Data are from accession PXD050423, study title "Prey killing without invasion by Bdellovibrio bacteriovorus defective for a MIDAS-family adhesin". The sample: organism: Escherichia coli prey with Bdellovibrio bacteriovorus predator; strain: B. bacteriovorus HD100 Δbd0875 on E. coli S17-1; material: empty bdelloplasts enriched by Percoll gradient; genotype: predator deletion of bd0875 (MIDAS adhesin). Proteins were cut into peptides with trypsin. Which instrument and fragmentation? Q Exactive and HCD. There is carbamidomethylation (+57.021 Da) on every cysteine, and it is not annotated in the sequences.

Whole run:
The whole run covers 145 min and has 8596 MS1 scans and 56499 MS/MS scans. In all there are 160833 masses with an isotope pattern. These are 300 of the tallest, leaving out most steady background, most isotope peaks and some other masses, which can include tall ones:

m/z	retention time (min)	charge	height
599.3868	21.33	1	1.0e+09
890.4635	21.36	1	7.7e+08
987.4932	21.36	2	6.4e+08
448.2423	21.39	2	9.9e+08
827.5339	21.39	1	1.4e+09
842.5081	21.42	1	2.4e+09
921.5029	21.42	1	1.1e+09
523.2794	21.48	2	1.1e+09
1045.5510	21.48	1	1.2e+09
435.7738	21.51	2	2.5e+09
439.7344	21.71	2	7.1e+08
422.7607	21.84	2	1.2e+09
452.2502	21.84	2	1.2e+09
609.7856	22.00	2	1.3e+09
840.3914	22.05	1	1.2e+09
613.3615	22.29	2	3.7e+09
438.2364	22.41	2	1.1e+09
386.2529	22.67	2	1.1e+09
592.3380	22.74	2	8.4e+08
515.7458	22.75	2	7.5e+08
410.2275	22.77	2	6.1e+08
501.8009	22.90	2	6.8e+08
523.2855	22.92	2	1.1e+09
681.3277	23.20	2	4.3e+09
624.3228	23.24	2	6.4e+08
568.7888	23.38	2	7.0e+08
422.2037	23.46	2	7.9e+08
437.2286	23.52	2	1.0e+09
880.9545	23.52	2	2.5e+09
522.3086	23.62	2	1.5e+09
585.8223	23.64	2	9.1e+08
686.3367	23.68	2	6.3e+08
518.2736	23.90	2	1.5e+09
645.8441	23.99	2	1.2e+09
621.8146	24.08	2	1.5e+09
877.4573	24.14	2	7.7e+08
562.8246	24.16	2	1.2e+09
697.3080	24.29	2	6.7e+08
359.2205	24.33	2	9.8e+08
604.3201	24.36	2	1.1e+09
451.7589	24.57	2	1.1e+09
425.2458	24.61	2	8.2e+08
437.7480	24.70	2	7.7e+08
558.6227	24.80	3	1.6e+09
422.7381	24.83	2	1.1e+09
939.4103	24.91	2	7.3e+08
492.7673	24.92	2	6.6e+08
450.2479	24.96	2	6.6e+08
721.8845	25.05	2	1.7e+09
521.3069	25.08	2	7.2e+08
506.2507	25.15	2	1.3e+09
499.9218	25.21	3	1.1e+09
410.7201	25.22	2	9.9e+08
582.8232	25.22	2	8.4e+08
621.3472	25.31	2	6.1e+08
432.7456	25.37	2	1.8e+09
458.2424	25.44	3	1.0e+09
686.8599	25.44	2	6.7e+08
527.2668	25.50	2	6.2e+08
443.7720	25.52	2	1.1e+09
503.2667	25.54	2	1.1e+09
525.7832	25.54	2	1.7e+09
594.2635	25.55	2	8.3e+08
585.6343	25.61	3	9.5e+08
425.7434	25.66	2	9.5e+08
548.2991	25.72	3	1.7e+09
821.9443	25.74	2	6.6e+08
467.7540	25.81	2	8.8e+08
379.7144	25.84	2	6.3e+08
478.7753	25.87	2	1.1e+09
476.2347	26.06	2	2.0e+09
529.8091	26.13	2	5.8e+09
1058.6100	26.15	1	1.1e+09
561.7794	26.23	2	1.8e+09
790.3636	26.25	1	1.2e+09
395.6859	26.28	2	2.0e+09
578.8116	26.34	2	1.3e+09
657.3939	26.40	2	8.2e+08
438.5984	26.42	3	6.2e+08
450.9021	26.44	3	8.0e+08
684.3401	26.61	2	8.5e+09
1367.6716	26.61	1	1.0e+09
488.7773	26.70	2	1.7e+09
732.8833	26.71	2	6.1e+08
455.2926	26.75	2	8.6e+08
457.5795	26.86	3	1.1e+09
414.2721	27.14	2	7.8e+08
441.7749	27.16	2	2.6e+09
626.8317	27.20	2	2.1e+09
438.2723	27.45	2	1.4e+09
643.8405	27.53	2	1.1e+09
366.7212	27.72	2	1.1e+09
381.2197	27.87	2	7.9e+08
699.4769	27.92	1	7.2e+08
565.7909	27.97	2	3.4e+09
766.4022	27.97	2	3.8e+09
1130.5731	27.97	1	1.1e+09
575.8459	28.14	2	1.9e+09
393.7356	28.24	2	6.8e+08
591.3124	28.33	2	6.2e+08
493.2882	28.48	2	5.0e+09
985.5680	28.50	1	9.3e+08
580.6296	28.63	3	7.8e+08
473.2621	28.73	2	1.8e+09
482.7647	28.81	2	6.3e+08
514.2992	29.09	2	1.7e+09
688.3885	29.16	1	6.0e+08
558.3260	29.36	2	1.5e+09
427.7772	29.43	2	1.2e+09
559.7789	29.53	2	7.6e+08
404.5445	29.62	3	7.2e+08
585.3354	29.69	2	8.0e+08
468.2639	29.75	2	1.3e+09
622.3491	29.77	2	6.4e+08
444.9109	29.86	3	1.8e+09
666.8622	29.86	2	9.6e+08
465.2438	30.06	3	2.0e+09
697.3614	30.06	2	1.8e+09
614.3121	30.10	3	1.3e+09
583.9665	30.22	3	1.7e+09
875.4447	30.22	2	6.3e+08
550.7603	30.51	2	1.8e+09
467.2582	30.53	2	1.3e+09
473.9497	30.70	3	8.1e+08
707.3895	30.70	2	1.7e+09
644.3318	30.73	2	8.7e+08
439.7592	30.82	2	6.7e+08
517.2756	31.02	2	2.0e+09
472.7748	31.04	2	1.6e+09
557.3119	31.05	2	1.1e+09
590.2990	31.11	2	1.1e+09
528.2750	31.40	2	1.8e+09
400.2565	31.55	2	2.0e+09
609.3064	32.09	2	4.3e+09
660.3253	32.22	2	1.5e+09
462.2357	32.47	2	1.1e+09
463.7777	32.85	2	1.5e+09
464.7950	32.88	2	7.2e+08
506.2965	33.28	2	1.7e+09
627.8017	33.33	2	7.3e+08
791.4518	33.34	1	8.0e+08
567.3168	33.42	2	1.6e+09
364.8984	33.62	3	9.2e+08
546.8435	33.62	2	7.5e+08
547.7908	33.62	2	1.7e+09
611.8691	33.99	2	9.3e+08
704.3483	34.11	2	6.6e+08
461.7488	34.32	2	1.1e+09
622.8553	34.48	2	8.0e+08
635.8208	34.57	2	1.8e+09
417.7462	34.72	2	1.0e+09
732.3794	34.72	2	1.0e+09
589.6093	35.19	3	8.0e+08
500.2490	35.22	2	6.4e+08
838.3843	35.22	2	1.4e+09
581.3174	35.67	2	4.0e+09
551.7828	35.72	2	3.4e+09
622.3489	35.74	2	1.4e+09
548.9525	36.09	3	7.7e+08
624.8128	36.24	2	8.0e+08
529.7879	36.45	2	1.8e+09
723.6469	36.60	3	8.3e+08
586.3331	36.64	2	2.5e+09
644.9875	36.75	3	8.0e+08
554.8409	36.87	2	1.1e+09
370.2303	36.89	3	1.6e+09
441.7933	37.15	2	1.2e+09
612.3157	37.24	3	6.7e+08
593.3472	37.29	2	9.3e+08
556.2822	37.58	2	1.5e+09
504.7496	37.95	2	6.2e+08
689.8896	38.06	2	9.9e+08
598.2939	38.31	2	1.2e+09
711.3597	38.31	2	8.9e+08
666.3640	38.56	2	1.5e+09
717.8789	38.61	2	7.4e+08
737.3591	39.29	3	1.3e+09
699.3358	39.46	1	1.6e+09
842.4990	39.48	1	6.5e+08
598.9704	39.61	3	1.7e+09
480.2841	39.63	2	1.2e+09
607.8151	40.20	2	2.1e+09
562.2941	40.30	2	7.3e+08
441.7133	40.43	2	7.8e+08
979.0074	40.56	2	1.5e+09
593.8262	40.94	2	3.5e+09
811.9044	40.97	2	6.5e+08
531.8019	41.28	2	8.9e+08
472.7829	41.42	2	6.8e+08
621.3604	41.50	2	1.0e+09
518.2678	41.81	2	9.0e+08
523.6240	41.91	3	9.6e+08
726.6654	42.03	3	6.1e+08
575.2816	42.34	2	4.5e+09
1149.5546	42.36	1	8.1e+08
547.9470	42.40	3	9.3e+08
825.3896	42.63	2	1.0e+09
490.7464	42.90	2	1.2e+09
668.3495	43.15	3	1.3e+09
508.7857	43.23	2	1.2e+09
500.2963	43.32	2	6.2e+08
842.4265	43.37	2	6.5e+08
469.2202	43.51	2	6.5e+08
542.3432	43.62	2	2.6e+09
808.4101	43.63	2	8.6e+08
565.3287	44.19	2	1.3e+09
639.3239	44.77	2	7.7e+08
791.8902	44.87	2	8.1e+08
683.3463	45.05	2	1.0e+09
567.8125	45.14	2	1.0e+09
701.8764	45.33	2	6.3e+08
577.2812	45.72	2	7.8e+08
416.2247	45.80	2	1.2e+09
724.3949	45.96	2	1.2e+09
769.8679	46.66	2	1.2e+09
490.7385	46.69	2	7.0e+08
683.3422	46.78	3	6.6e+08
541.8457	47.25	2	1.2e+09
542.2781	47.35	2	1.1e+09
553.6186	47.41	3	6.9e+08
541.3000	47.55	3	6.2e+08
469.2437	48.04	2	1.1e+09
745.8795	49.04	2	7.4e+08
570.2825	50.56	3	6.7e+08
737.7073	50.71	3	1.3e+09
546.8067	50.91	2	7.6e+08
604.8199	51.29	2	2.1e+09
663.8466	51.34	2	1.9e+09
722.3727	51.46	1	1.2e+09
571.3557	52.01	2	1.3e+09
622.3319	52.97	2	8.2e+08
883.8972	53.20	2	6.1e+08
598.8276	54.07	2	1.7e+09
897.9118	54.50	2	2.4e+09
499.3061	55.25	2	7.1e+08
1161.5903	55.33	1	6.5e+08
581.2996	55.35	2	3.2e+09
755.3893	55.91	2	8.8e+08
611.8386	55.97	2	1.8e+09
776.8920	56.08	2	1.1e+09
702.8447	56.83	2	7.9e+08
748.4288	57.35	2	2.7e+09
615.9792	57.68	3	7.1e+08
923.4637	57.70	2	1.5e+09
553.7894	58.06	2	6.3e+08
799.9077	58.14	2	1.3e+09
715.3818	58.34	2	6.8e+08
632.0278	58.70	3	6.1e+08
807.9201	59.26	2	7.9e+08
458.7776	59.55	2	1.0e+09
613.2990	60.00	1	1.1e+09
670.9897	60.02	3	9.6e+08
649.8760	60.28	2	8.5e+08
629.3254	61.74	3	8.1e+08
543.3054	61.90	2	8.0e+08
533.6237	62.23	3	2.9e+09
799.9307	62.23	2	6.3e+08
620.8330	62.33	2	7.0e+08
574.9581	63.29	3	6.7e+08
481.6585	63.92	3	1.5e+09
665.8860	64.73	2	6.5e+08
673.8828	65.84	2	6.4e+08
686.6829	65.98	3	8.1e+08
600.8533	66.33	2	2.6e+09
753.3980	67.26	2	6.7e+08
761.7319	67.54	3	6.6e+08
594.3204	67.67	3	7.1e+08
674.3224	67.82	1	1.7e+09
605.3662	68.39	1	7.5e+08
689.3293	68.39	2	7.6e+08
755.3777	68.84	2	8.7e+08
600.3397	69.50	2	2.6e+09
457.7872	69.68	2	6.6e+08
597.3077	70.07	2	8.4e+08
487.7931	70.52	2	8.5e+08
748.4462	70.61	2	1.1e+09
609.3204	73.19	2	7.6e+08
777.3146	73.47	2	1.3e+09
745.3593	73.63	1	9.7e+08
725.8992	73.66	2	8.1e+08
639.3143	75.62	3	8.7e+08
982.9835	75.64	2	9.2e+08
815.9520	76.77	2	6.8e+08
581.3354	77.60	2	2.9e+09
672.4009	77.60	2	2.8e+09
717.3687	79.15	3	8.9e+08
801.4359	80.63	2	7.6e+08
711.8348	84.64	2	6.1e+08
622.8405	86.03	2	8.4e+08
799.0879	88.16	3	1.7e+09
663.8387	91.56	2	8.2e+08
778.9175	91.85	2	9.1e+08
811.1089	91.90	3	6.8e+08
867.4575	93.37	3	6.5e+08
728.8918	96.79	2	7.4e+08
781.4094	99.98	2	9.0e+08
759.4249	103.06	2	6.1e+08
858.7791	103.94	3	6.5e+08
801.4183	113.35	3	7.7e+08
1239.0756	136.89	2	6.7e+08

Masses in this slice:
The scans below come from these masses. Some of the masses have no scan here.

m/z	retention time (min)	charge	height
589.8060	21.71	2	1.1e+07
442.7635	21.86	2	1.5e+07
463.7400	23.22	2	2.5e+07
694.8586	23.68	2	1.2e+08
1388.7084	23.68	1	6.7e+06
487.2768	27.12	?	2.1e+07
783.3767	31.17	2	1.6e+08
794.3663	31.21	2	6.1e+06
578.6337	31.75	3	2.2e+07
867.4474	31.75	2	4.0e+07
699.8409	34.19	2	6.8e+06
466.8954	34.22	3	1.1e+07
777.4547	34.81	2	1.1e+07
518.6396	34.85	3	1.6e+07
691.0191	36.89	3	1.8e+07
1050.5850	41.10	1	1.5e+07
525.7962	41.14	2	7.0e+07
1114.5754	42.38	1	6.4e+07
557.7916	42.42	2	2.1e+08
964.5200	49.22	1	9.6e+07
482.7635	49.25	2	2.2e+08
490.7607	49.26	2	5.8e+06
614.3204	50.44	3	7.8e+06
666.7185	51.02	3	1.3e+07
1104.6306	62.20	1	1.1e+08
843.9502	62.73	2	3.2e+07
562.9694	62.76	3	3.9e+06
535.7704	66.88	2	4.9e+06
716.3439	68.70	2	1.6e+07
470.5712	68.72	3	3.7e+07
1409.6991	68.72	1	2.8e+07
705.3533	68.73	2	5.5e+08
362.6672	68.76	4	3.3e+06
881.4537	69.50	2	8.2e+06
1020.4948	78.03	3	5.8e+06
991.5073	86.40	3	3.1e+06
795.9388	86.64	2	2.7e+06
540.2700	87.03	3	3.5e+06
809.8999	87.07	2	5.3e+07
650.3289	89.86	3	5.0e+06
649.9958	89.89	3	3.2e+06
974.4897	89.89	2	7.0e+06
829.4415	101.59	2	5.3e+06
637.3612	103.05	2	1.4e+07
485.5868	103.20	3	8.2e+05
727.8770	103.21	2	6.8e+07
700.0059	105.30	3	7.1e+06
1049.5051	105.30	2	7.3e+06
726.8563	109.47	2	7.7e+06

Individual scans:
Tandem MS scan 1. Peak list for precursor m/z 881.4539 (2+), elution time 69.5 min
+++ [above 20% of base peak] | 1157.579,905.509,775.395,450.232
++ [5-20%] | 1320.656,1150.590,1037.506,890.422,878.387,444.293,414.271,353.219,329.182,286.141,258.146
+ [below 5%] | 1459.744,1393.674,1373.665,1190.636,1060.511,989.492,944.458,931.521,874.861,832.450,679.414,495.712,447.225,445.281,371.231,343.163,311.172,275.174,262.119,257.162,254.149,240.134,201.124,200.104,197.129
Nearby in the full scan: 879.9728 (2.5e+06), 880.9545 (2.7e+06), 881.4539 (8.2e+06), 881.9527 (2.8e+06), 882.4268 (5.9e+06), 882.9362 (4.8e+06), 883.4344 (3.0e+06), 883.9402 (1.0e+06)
Shortlist:
1) ASLGIYPAVDPLDSTSR | 99%
Labelled peaks: int. SL (201.124); int. SLG-18 (240.134); b3-18 (254.149); int. SLG (258.146); int. AVD (286.141); b4-18 (311.172); b4 (329.182); int. SLGI (371.231); y4 (450.232); y7 (775.395); y8 (890.422); y9 (989.492); y11 (1157.579); y12 (1320.656)

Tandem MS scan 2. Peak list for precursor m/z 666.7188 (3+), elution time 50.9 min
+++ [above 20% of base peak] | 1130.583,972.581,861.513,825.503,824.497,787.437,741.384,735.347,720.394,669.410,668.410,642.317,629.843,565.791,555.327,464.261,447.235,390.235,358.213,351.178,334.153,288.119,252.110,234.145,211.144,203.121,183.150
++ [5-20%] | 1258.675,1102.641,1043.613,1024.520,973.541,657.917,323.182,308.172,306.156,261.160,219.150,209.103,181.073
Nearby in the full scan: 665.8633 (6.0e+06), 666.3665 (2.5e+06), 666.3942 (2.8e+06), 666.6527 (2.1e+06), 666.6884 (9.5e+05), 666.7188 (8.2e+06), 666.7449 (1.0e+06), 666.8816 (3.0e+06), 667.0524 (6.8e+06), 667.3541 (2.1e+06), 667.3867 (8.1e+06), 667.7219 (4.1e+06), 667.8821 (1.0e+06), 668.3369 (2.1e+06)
Shortlist:
1) LGLPLFVKPANQGSSVGVSK | 90%
Labelled peaks: y2 (234.145); y7-18^2+ (323.182); y4 (390.235); y12^2+ (565.791); y13^2+ (629.843); y8 (720.394); y12 (1130.583); y13 (1258.675)

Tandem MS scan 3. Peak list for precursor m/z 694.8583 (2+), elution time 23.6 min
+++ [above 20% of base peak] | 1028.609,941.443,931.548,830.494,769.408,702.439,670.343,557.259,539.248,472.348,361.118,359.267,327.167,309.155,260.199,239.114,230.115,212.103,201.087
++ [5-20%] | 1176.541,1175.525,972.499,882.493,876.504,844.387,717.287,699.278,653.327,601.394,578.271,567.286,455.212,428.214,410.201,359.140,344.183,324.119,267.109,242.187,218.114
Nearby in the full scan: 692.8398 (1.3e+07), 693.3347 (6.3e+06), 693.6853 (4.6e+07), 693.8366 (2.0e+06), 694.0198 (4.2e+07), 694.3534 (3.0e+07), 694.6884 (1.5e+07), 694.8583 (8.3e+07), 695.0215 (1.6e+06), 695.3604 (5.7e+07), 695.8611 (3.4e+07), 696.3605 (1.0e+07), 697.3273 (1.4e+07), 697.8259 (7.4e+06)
Shortlist:
1) AECPTQTEIVLK | 99%
Labelled peaks: b2 (201.087); int. TQ-18 (212.103); int. TQ (230.115); y2-18 (242.187); y2 (260.199); int. PTQ-18 (309.155); int. PTQ (327.167); int. TEI (344.183); int. CPT (359.140); y3 (359.267); b3 (361.118); int. PTQT (428.214); y4 (472.348); int. PTQTE (557.259); y5 (601.394); int. PTQTEI (670.343); y6 (702.439); y7 (830.494); y8 (931.548); y9 (1028.609)

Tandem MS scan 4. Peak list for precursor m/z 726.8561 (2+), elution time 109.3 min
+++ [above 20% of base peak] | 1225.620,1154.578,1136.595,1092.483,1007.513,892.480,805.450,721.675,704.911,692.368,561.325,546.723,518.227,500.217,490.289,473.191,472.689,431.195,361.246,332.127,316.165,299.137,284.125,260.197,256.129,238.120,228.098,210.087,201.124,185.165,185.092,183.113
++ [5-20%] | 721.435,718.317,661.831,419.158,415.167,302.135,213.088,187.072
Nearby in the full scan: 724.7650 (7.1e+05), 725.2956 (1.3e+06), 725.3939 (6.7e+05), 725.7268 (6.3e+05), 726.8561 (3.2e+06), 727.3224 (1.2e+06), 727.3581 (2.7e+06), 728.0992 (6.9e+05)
Shortlist:
1) [Carbamyl]-SPAFDSIMAETLK | 90%
Labelled peaks: int. SI-18 (183.113); int. SI (201.124); b2-18 (210.087); b2 (228.098); y2 (260.197); int. AET-18 (284.125); b3 (299.137); int. AET (302.135); int. PAF (316.165); int. MAE (332.127); y3 (361.246); int. PAFD (431.195); y4 (490.289); int. PAFDS (518.227); y5 (561.325); y12^2+ (661.831); y6 (692.368); y7 (805.450); y8 (892.480); y9 (1007.513); b10 (1092.483); y10 (1154.578); y11 (1225.620)

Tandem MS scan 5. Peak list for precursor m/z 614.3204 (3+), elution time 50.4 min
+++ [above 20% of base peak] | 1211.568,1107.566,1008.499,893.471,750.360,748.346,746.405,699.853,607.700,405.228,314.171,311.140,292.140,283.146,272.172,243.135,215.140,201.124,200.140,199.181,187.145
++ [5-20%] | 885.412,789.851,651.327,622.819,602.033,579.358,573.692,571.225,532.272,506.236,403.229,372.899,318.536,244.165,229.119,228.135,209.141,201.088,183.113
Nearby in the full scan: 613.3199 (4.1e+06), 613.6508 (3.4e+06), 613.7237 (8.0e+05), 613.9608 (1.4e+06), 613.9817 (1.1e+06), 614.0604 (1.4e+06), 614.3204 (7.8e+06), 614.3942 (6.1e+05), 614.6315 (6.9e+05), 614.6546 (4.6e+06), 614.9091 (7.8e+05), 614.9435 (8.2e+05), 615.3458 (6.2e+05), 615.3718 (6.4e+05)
Shortlist:
1) IIDTPGHVDFTIEVER | 99%
Labelled peaks: a2 (199.181); int. PGH (292.140); y3 (403.229); int. PGHVD (506.236); y4 (532.272); y10^2+ (622.819); y11^2+ (651.327); y12^2+ (699.853); y6 (746.405); y7 (893.471); y8 (1008.499); y9 (1107.566)

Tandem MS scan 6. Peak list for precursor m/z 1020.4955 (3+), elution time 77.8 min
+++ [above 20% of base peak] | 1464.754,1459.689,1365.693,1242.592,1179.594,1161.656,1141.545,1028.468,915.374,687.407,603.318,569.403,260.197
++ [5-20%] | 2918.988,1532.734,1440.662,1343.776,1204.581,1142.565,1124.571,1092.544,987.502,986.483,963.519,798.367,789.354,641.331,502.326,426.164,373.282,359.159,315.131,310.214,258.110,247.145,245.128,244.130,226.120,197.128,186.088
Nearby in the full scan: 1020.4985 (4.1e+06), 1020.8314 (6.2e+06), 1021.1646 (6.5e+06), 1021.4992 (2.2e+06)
Shortlist:
1) KDDTEYYLLTSEHVSVSEFEGQEILK | 99%
Labelled peaks: int. GQ (186.088); b2-18 (226.120); b2 (244.130); int. QE (258.110); y2 (260.197); int. EGQ (315.131); b3 (359.159); y3 (373.282); y4 (502.326); y6 (687.407); b13-18^2+ (789.354); b13^2+ (798.367); b7 (915.374); y8 (963.519); b8 (1028.468); b9 (1141.545); y10 (1179.594); b10 (1242.592); y12 (1365.693); b12-18 (1440.662); y13 (1464.754)

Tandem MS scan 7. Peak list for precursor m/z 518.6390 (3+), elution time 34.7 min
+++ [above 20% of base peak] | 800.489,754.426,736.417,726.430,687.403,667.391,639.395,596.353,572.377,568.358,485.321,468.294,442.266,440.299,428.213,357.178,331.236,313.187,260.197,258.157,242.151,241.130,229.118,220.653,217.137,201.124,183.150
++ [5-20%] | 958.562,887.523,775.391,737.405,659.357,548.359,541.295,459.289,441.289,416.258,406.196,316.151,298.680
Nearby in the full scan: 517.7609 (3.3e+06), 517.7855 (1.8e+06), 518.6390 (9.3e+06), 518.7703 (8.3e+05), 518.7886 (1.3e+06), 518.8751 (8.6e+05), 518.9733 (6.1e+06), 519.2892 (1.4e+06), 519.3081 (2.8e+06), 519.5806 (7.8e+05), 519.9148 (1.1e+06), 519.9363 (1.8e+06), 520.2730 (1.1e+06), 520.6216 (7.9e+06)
Shortlist:
1) TRPIQASLDLQALK | 99%
Labelled peaks: int. SL (201.124); int. LD (229.118); b2-17 (241.130); int. IQ (242.151); b2 (258.157); y2 (260.197); b5^2+ (298.680); int. IQA (313.187); int. SLD (316.151); y3 (331.236); int. DLQ (357.178); int. DLQA (428.213); a4 (440.299); y4-17 (442.266); y4 (459.289); b4 (468.294); a5 (568.358); y5 (572.377); b5 (596.353); a6 (639.395); b6 (667.391); y6 (687.403); a7 (726.430); b7-18 (736.417); b7-17 (737.405); b7 (754.426); y7 (800.489); y8 (887.523); y9 (958.562)

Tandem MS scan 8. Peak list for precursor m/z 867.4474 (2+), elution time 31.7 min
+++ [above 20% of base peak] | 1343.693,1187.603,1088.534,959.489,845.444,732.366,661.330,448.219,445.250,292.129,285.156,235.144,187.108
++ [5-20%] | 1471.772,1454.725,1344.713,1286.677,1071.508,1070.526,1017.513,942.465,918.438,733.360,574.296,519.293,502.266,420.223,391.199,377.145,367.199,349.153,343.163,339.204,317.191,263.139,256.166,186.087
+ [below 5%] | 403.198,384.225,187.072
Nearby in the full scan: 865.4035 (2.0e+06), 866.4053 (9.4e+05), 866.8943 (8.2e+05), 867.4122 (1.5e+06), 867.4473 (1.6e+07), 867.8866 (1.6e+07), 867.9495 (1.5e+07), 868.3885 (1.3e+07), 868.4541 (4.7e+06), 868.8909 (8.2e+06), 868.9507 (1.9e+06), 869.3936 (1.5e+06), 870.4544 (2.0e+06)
Shortlist:
1) VYQGVVENLASEQAAR | 99%
Labelled peaks: int. QG (186.087); a2 (235.144); int. GVV (256.166); b2 (263.139); int. QGV (285.156); int. YQ (292.129); y3 (317.191); int. VEN (343.163); int. YQG (349.153); int. QGVV (384.225); b3 (391.199); a4 (420.223); y4 (445.250); b4 (448.219); y5 (574.296); y6 (661.330); y7 (732.366); y8 (845.444); y9-17 (942.465); y9 (959.489); y10-18 (1070.526); y10-17 (1071.508); y10 (1088.534); y11 (1187.603); y12 (1286.677); y13 (1343.693); y14-17 (1454.725); y14 (1471.772)

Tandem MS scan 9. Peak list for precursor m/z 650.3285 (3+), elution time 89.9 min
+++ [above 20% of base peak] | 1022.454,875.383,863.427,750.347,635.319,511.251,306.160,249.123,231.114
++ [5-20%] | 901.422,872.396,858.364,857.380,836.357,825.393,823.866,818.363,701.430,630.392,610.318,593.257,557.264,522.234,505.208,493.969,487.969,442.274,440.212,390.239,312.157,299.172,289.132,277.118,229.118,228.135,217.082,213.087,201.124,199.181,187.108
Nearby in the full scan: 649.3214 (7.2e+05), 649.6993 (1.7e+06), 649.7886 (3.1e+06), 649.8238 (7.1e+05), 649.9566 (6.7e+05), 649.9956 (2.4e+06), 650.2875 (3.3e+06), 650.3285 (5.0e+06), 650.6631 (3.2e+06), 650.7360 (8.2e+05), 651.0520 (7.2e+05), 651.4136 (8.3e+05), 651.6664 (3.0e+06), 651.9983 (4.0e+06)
Shortlist:
1) ETVQAVTDGALIDITDMR via the M+1 peak | 90%
Labelled peaks: int. TV (201.124); b2-18 (213.087); int. TD (217.082); int. VQ (228.135); int. ID (229.118); y2-17 (289.132); int. VQA (299.172); y2 (306.160); b3-18 (312.157); b4-18 (440.212); y4-17 (505.208); b5-18 (511.251); y4 (522.234); b6-18 (610.318); y5 (635.319); y6 (750.347); y7 (863.427); b9 (901.422)

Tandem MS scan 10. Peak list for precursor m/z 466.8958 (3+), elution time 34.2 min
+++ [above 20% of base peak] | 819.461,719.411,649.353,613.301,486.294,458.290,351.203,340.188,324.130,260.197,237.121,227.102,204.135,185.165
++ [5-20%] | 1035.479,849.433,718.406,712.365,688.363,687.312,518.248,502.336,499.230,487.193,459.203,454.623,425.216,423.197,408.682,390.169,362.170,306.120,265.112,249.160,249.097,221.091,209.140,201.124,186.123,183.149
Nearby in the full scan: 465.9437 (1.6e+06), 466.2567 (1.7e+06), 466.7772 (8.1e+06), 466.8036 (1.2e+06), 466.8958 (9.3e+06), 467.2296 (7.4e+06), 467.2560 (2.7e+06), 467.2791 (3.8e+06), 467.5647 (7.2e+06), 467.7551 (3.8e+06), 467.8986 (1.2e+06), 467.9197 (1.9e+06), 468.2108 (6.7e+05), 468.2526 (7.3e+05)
Shortlist:
1) VTYGEHVFDFGK | 99%
Labelled peaks: y2-18 (186.123); b2 (201.124); y2 (204.135); int. GEH-18 (306.120); int. GEH (324.130); y3 (351.203); int. VFD (362.170); int. GEHV (423.197); y7^2+ (425.216); int. YGEH (487.193); int. HVFD (499.230); y9^2+ (518.248); y5 (613.301); b6 (687.312); y6 (712.365); y7 (849.433); y9 (1035.479)

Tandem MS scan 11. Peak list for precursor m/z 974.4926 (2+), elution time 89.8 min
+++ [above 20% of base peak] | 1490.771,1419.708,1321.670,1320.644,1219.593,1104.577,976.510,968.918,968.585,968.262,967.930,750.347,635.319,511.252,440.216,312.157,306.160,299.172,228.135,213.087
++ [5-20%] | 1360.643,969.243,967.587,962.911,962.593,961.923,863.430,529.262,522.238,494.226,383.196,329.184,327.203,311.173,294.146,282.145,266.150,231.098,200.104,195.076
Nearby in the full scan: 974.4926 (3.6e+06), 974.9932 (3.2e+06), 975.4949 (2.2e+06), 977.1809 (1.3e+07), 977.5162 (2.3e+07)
Shortlist:
1) ETVQAVTDGALIDITDMR | 99%
Labelled peaks: int. QA (200.104); b2-18 (213.087); int. VQ (228.135); b2 (231.098); int. VQA (299.172); y2 (306.160); int. TVQ-18 (311.173); b3-18 (312.157); int. TVQ (329.184); b4-18 (440.216); b5-18 (511.252); y4 (522.238); b5 (529.262); y5 (635.319); y6 (750.347); y7 (863.430); y8 (976.510); y10 (1104.577); y11 (1219.593); y12 (1320.644); y13 (1419.708); y14 (1490.771)

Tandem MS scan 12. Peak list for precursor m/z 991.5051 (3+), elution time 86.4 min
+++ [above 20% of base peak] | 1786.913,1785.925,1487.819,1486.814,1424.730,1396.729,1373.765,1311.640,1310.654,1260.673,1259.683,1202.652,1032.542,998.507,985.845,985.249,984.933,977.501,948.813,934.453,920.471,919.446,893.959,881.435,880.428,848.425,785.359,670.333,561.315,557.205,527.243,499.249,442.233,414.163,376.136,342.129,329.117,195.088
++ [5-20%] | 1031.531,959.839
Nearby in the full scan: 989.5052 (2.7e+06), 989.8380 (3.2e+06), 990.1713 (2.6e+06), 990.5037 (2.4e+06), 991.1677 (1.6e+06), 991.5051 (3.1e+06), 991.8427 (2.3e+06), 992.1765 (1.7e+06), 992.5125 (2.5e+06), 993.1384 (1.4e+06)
Shortlist: no reliable match

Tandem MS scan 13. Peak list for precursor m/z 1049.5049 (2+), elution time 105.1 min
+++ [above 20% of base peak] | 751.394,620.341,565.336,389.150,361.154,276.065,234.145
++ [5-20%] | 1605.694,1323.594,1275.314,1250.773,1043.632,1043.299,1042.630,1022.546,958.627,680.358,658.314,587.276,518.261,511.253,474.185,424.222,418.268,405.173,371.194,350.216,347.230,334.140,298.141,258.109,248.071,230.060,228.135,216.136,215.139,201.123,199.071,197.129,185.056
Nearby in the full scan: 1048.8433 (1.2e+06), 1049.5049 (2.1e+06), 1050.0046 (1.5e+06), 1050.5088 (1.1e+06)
Shortlist:
1) CDITSEQELSALADFAISK | 99%
Labelled peaks: int. IT-18 (197.129); int. LS (201.123); int. IT (215.139); y2-18 (216.136); y2 (234.145); a2 (248.071); int. EQ (258.109); b2 (276.065); int. ADF (334.140); y3 (347.230); a3 (361.154); int. QEL (371.194); b3 (389.150); y4 (418.268); int. SEQE (474.185); y5 (565.336); y6 (680.358); y7 (751.394); y10 (1022.546)

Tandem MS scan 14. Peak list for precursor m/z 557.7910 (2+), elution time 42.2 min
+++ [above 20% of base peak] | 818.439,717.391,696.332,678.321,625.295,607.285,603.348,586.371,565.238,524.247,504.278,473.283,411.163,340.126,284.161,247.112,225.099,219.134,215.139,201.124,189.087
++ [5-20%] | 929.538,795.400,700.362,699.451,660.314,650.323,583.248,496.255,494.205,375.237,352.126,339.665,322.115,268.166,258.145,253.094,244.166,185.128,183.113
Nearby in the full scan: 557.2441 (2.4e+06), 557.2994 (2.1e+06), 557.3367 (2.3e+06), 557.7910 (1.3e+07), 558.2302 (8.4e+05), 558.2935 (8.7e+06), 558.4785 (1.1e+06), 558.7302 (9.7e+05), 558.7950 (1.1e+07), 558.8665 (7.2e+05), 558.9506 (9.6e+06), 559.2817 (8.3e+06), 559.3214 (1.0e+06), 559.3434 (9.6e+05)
Shortlist:
1) SHDALTAVTSL | 99%
Labelled peaks: int. AL (185.128); int. TS (189.087); y2-18 (201.124); int. LT (215.139); y2 (219.134); b2 (225.099); int. HD (253.094); b3-18 (322.115); b7-18^2+ (339.665); b3 (340.126); b4 (411.163); a5 (496.255); b5 (524.247); b6-18 (607.285); b6 (625.295); b7-18 (678.321); b7 (696.332); b8 (795.400)

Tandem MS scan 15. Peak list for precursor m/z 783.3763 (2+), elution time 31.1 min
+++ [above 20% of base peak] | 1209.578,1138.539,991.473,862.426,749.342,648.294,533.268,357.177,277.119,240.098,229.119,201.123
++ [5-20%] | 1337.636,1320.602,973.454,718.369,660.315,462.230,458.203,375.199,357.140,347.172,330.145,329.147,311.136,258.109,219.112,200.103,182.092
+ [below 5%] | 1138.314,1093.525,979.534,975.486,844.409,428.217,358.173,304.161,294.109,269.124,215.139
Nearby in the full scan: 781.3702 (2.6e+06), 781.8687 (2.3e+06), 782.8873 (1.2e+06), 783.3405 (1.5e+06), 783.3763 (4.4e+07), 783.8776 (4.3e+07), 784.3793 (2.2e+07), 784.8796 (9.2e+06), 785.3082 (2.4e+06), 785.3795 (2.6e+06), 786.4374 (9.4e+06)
Shortlist:
1) VEQAFELTDASAER | 99%
Labelled peaks: int. QA (200.103); a2 (201.123); int. LT (215.139); int. AF (219.112); b2 (229.119); int. EQ-18 (240.098); int. EQ (258.109); int. FE (277.119); y2 (304.161); int. EQA-18 (311.136); int. EQA (329.147); int. QAF (347.172); b3 (357.177); y3-17 (358.173); y3 (375.199); b4 (428.217); y4 (462.230); y5 (533.268); y6 (648.294); y12-18^2+ (660.315); y7 (749.342); y8-18 (844.409); y8 (862.426); y9-18 (973.454); y9 (991.473); y10 (1138.539); y11 (1209.578); y12-17 (1320.602); y12 (1337.636)

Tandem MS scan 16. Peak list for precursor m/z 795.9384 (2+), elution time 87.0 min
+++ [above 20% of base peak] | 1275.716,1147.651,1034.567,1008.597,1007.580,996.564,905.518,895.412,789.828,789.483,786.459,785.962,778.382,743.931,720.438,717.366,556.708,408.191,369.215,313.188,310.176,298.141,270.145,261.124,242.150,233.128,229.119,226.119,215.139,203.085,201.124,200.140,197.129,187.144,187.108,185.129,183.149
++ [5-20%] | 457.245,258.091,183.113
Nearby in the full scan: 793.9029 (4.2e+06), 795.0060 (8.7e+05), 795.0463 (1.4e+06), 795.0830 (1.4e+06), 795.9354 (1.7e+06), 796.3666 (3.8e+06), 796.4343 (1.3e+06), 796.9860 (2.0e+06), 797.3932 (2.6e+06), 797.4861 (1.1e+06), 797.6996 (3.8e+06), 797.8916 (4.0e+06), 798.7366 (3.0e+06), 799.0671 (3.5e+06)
Shortlist:
1) MALQLEGQTALLFR | 90%
Labelled peaks: b2 (203.085); int. ALQ (313.188); y6 (720.438); y8 (905.518); y9 (1034.567); y10 (1147.651); y11 (1275.716)

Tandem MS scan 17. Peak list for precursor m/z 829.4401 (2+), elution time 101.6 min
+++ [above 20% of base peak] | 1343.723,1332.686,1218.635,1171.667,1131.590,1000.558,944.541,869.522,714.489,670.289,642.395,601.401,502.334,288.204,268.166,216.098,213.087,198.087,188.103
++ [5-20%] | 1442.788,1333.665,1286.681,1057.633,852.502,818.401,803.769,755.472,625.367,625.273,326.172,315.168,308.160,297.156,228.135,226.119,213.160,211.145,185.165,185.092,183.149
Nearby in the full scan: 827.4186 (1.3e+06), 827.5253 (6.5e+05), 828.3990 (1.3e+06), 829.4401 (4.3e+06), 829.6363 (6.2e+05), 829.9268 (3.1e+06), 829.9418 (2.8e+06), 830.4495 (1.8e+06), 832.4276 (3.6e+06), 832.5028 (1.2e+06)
Shortlist:
1) NTVGDNLDDLVTILR | 99%
Labelled peaks: int. LV-28 (185.165); a2 (188.103); b2-18 (198.087); int. LV (213.160); b2 (216.098); int. NL (228.135); y2 (288.204); b3-18 (297.156); b3 (315.168); y4 (502.334); y5 (601.401); y6 (714.489); y8 (944.541); y9 (1057.633); y10 (1171.667); y11 (1286.681); y12 (1343.723); y13 (1442.788)
Further peaks fit a co-eluting peptide: DPLNSMMNIPAVLSR (2+), giving b2 (213.087); b3 (326.172); y6 (642.395); y8 (869.522); y9 (1000.558); y11 (1218.635); y12 (1332.686)

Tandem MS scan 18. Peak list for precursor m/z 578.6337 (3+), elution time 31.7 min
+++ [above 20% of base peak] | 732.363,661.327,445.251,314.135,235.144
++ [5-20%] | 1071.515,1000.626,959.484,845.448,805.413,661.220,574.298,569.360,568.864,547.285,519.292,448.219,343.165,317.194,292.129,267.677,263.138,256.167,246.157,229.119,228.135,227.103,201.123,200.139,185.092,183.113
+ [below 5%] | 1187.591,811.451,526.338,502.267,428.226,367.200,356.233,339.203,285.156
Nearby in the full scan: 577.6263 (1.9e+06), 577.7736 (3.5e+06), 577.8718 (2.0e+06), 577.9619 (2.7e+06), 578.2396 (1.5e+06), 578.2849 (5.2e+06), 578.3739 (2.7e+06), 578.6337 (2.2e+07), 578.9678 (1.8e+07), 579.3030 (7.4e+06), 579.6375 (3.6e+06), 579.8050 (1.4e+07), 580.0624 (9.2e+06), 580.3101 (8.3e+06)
The same neutral mass as scan 8, at another charge and at about the same time. Shared peaks include that scan's y3, y4, y5, y6, y7, y8, y9 and y11.
Shortlist:
1) VYQGVVENLASEQAAR | 99%
Labelled peaks: int. NL-28 (200.139); int. VE-28 (201.123); int. NL (228.135); int. VE (229.119); a2 (235.144); y2 (246.157); int. GVV (256.167); b2 (263.138); int. QGV (285.156); int. YQ (292.129); y3 (317.194); y4-17 (428.226); y4 (445.251); b4 (448.219); a5 (519.292); b5 (547.285); y5 (574.298); y6 (661.327); y7 (732.363); y8 (845.448); y9 (959.484); y10-17 (1071.515); y11 (1187.591)

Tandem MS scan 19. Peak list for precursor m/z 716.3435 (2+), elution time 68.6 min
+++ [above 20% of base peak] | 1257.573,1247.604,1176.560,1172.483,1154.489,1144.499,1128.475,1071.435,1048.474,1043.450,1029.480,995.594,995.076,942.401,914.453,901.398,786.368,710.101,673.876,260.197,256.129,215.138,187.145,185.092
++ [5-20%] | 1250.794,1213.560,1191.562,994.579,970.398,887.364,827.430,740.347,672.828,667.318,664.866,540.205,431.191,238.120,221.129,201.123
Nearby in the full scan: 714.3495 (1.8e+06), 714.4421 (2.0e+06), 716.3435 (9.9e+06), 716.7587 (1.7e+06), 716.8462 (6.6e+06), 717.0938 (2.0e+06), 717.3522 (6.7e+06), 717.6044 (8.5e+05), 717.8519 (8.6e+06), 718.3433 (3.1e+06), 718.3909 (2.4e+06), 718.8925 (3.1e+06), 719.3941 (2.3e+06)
Shortlist:
1) SPAFDSIMAETLK and a sodium ion in place of a proton (+21.982 Da), position not fixed by the fragments | 90%
Labelled peaks: b2 (185.092); int. TL-28 (187.145); int. SI (201.123); int. TL (215.138); b3-18 (238.120); b3 (256.129); y2 (260.197); int. PAFD (431.191); y12^2+ (672.828); y7 (827.430); y8 (914.453); y9 (1029.480); a10 (1043.450); b10 (1071.435); a11 (1144.499); b11-18 (1154.489); b11 (1172.483); y10 (1176.560); y11 (1247.604)

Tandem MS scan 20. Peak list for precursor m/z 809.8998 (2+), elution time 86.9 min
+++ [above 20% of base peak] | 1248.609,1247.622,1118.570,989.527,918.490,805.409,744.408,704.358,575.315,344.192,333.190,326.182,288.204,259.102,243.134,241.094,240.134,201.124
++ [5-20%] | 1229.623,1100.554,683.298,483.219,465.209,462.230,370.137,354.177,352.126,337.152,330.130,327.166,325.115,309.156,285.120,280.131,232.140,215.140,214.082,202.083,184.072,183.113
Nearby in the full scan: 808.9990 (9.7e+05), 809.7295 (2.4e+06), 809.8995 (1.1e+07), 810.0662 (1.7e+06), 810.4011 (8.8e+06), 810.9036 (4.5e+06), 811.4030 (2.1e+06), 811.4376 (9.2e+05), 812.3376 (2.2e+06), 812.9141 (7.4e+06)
Shortlist:
1) GGGSLEEALTELETGR | 99%
Labelled peaks: int. SL-18 (183.113); int. GGS-18 (184.072); int. SL (201.124); int. GGS (202.083); int. LT (215.140); y2 (232.140); b4-18 (241.094); int. LE (243.134); b4 (259.102); int. EEA (330.130); y3 (333.190); b5-18 (354.177); y4 (462.230); b6-18 (483.219); y5 (575.315); b8-18 (683.298); y6 (704.358); y7 (805.409); y8 (918.490); y9 (989.527); y10-18 (1100.554); y10 (1118.570); y11 (1247.622)

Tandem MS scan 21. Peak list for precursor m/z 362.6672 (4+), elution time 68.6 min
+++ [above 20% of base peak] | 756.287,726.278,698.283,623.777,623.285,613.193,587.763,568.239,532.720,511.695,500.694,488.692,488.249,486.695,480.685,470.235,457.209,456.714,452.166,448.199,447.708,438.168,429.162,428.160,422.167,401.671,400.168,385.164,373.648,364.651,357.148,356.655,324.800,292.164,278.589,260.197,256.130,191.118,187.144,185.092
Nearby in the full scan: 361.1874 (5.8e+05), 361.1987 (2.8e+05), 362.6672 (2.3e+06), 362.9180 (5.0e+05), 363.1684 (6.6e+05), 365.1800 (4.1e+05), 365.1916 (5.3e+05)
Shortlist: no peptide assigned

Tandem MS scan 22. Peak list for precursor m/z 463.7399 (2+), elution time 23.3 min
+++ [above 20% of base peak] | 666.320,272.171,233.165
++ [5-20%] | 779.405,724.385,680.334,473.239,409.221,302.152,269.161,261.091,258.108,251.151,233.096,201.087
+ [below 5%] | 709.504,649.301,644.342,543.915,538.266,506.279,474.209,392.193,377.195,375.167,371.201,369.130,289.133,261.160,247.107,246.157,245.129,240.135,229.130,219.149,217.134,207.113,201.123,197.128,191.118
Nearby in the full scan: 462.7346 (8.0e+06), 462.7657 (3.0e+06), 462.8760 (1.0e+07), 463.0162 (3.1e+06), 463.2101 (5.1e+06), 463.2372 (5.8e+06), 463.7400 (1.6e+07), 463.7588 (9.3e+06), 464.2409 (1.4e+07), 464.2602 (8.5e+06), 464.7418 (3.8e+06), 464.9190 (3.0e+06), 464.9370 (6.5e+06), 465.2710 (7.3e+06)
Shortlist:
1) FLGAEYAR | 99%
Labelled peaks: int. AE (201.087); y2-17 (229.130); a2 (233.165); y2 (246.157); int. GAE (258.108); b2 (261.160); y3-17 (392.193); y3 (409.221); y4 (538.266); y6-17 (649.301); y6 (666.320); y7 (779.405)

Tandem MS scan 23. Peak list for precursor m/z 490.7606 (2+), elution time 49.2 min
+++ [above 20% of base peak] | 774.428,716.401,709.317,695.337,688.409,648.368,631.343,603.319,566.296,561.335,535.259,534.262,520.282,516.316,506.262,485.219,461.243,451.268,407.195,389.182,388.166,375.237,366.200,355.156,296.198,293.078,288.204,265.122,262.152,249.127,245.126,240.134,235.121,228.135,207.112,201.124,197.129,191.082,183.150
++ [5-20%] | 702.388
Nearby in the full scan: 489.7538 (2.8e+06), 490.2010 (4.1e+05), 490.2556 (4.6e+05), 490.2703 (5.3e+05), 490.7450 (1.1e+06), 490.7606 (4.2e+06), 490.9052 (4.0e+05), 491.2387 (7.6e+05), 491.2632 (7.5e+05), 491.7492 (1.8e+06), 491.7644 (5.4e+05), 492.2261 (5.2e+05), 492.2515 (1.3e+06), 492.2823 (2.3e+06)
Shortlist:
1) KYDIPVVM[Oxidation] | 30%
Labelled peaks: y2-64 (201.124); y2 (265.122); b3-18 (389.182); b3 (407.195); y4 (461.243); b4 (520.282); a6 (688.409); b6 (716.401)

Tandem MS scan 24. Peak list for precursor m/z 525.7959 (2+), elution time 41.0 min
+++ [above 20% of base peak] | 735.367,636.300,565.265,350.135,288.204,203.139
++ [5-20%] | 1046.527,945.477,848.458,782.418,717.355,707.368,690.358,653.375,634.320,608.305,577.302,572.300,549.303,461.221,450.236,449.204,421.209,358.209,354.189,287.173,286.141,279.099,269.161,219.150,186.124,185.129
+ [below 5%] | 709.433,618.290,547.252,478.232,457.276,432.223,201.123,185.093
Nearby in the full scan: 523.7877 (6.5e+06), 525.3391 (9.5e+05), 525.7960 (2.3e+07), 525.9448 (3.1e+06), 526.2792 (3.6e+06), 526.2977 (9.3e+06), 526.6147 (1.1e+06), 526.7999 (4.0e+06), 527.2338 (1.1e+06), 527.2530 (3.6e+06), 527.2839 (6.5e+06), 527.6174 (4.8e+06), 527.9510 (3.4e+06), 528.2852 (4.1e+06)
Shortlist:
1) TGKYDAVIAL | 99%
Labelled peaks: y2-18 (185.129); int. GK (186.124); y2 (203.139); b3-18 (269.161); int. YD (279.099); int. DAV (286.141); b3 (287.173); int. YDA (350.135); b4-18 (432.223); int. YDAV (449.204); b4 (450.236); int. KYDA (478.232); b5-18 (547.252); b5 (565.265); a6 (608.305); b6-18 (618.290); b6 (636.300); b7-18 (717.355); b7 (735.367); b8 (848.458)

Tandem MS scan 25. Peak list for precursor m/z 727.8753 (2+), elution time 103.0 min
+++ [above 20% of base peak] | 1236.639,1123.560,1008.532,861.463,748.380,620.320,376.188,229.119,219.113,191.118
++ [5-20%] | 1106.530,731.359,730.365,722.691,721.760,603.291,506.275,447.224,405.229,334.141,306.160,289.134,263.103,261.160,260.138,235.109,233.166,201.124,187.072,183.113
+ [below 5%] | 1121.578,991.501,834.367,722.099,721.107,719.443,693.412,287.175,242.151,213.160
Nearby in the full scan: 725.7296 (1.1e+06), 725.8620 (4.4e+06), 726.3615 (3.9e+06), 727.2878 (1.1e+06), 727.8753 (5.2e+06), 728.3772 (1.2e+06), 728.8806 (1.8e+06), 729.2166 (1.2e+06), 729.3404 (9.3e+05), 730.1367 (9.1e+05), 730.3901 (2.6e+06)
Shortlist:
1) AFIDFLQNTVMR | 99%
Labelled peaks: int. TV-18 (183.113); a2 (191.118); int. TV (201.124); b2 (219.113); int. ID (229.119); int. FI-28 (233.166); int. DF-28 (235.109); int. LQ (242.151); int. FI (261.160); int. DF (263.103); y2-17 (289.134); y2 (306.160); int. FID (376.188); y3 (405.229); b4 (447.224); y4 (506.275); y5-17 (603.291); y5 (620.320); y6-18 (730.365); y6-17 (731.359); y6 (748.380); y7 (861.463); y8-17 (991.501); y8 (1008.532); y9-17 (1106.530); y9 (1123.560); y10 (1236.639)

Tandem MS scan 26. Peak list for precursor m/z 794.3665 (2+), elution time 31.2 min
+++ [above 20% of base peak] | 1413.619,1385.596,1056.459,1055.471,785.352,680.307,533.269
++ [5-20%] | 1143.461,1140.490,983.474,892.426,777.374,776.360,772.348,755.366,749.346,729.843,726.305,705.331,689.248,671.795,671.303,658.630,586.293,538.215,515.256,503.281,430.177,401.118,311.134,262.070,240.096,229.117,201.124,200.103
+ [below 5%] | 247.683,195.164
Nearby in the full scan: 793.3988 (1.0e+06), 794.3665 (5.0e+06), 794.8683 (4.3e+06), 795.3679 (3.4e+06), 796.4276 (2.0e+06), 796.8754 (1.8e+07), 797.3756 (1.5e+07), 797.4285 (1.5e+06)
Shortlist: no reliable match

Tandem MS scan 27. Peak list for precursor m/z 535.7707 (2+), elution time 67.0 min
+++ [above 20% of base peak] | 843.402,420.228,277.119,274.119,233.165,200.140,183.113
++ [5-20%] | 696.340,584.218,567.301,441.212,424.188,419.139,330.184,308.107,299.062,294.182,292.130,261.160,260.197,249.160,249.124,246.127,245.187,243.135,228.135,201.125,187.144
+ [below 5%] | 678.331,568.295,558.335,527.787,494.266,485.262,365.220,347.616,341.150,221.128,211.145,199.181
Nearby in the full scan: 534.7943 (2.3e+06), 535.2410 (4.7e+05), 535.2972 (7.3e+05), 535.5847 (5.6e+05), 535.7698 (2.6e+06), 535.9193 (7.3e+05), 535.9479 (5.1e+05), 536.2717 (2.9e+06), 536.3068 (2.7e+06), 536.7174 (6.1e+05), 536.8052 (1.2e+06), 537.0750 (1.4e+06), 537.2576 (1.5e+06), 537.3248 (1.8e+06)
Shortlist:
1) NIFEFCIK | 99%
Labelled peaks: a2 (200.140); b2 (228.135); y2 (260.197); y3 (420.228); int. FEF (424.188); y4 (567.301); int. FEFC (584.218); y5-18 (678.331); y5 (696.340); y6 (843.402)

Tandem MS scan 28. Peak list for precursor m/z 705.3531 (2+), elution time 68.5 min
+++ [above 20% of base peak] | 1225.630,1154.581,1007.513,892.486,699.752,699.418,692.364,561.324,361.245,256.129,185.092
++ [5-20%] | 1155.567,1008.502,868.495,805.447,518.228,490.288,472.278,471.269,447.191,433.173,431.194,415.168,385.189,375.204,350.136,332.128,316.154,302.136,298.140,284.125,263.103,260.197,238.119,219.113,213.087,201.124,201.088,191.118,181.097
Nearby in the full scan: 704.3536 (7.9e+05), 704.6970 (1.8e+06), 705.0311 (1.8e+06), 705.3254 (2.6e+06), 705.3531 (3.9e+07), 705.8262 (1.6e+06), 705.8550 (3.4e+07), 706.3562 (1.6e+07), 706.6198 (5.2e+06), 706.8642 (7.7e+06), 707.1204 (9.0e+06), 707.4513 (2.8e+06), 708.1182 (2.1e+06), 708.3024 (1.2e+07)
Relative to scan 19, this peptide measures about 21.98 Da lighter. The peaks in common include that scan's b2, b3 and y2. Shifted by that mass: that scan's y7 to 805.447, y8 to 892.486, y9 to 1007.513, y10 to 1154.581, y11 to 1225.630.
Shortlist:
1) SPAFDSIMAETLK | 99%
Labelled peaks: b2 (185.092); int. AF-28 (191.118); int. AE (201.088); int. SI (201.124); int. AF (219.113); b3-18 (238.119); b3 (256.129); y2 (260.197); int. FD (263.103); int. AET-18 (284.125); int. DSI-18 (298.140); int. AET (302.136); int. DSI (316.154); int. MAE (332.128); int. FDS (350.136); y3 (361.245); b4-18 (385.189); int. PAFD (431.194); int. MAET (433.173); int. DSIM (447.191); y4-18 (472.278); y4 (490.288); b5 (518.228); y5 (561.324); y6 (692.364); y7 (805.447); y8 (892.486); y9 (1007.513); y10 (1154.581); y11 (1225.630)

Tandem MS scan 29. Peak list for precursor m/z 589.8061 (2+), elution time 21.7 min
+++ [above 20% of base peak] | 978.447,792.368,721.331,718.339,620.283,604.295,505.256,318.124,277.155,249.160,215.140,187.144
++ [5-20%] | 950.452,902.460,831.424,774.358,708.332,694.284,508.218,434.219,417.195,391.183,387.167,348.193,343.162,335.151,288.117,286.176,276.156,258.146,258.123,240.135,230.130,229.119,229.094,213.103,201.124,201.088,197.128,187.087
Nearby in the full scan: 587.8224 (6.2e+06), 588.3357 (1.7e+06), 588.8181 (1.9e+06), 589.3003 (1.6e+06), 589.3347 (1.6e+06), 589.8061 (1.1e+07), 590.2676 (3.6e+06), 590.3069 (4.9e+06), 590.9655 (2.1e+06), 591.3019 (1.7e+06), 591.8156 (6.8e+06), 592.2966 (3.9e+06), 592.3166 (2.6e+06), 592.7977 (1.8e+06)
Shortlist:
1) LYAINGGVDEK | 99%
Labelled peaks: int. NGG (229.094); a2 (249.160); y2-18 (258.146); y2 (276.156); b2 (277.155); b3 (348.193); y3 (391.183); y6 (604.295); y7 (718.339); y8 (831.424); y9 (902.460)

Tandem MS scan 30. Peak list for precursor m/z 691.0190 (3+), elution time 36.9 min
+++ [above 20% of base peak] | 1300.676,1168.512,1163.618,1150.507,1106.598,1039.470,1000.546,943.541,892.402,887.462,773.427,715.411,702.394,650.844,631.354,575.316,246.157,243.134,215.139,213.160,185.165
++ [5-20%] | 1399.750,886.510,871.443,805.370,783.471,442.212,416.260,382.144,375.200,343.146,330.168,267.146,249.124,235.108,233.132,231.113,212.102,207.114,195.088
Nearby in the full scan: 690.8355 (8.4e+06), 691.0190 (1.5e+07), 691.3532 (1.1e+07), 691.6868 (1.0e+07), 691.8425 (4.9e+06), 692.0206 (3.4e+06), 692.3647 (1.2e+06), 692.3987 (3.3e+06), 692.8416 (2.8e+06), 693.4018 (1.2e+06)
Shortlist:
1) LESPGGMVHGYGLAASQLQR | 99%
Labelled peaks: int. HG (195.088); int. PGG (212.102); a2 (215.139); b2 (243.134); b3 (330.168); int. PGGM (343.146); y3 (416.260); int. PGGMV (442.212); y5 (631.354); y12^2+ (650.844); y6 (702.394); y7 (773.427); y17^2+ (871.443); y8 (886.510); y9 (943.541); y10 (1106.598); y11 (1163.618); y12 (1300.676); y13 (1399.750)
Further peaks fit a co-eluting peptide: YAM[Oxidation]IGDPTGALTR (2+), giving b2 (235.108); b3 (382.144); y7 (715.411); y9 (887.462); y10 (1000.546)

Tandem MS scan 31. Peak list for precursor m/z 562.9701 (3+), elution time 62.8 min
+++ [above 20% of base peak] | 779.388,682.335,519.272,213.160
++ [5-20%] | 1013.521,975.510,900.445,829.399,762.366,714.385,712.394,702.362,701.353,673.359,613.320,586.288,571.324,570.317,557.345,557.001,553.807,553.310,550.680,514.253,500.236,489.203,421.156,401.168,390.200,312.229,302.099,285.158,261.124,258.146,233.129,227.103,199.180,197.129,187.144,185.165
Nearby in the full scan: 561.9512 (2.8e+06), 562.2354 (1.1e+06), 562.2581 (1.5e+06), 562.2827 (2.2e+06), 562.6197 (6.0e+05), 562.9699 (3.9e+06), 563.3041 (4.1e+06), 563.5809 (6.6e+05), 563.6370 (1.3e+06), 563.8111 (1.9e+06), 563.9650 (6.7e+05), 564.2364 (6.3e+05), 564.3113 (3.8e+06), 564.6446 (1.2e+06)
Shortlist:
1) VLVVDGEPVPYCLAR | 90%
Labelled peaks: a2 (185.165); int. PV (197.129); b2 (213.160); int. EP (227.103); int. PY-28 (233.129); int. PY (261.124); int. DGE (302.099); b3 (312.229); y6^2+ (390.200); int. VDGE (401.168); int. PYC (421.156); y4 (519.272); y5 (682.335); b7 (712.394); y6-17 (762.366); y6 (779.388); y8 (975.510)

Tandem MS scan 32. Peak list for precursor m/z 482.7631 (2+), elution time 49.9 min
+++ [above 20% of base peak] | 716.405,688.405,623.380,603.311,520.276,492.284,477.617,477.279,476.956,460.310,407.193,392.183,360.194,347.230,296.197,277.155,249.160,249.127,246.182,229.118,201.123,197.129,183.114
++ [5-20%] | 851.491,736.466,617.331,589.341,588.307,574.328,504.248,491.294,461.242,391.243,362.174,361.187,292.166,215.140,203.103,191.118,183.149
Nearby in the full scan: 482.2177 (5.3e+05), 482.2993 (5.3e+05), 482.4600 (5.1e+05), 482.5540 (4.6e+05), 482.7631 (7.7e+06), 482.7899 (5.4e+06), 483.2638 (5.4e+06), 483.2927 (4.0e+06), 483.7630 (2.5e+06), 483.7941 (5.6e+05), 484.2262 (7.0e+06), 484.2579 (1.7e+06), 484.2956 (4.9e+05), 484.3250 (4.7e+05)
Shortlist:
1) KYDIPVVM | 95%
Labelled peaks: y2 (249.127); b2 (292.166); int. PVV (296.197); int. YDI (392.183); b3 (407.193); a4 (492.284); b4 (520.276); b5 (617.331); a6 (688.405); b6 (716.405)

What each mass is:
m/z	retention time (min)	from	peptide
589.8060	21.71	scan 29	LYAINGGVDEK
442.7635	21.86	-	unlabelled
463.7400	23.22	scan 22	FLGAEYAR
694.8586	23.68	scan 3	AECPTQTEIVLK
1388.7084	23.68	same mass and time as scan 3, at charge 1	AECPTQTEIVLK
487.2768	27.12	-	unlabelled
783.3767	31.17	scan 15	VEQAFELTDASAER
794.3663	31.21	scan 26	unlabelled
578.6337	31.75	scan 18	VYQGVVENLASEQAAR
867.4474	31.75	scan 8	VYQGVVENLASEQAAR
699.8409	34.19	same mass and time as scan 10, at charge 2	VTYGEHVFDFGK
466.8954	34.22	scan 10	VTYGEHVFDFGK
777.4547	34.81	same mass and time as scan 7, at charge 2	TRPIQASLDLQALK
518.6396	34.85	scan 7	TRPIQASLDLQALK
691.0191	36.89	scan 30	LESPGGMVHGYGLAASQLQR
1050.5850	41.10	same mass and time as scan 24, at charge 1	TGKYDAVIAL
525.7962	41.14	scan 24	TGKYDAVIAL
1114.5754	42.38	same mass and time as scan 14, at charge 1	SHDALTAVTSL
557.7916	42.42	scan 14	SHDALTAVTSL
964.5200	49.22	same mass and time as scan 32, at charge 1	KYDIPVVM
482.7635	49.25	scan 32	KYDIPVVM
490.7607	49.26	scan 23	KYDIPVVM[Oxidation] (only a guess)
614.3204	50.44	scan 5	IIDTPGHVDFTIEVER
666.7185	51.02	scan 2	LGLPLFVKPANQGSSVGVSK
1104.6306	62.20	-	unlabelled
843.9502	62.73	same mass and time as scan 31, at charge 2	VLVVDGEPVPYCLAR
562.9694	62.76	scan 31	VLVVDGEPVPYCLAR
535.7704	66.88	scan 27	NIFEFCIK
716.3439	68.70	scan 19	SPAFDSIMAETLK, carrying a sodium ion in place of a proton (+21.982 Da) at an undetermined site
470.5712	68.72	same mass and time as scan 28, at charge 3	SPAFDSIMAETLK
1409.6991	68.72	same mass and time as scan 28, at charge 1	SPAFDSIMAETLK
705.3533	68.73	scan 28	SPAFDSIMAETLK
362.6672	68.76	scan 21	unlabelled
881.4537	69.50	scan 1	ASLGIYPAVDPLDSTSR
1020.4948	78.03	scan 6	KDDTEYYLLTSEHVSVSEFEGQEILK
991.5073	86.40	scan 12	unlabelled
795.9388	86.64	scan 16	MALQLEGQTALLFR
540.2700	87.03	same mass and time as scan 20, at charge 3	GGGSLEEALTELETGR
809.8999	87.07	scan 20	GGGSLEEALTELETGR
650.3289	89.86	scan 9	ETVQAVTDGALIDITDMR via the M+1 peak
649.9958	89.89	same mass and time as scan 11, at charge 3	ETVQAVTDGALIDITDMR
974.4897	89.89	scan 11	ETVQAVTDGALIDITDMR
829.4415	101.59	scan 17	NTVGDNLDDLVTILR
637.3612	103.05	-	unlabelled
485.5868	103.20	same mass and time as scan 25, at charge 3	AFIDFLQNTVMR
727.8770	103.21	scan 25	AFIDFLQNTVMR
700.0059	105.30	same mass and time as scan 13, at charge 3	CDITSEQELSALADFAISK
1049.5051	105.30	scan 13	CDITSEQELSALADFAISK
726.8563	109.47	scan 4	[Carbamyl]-SPAFDSIMAETLK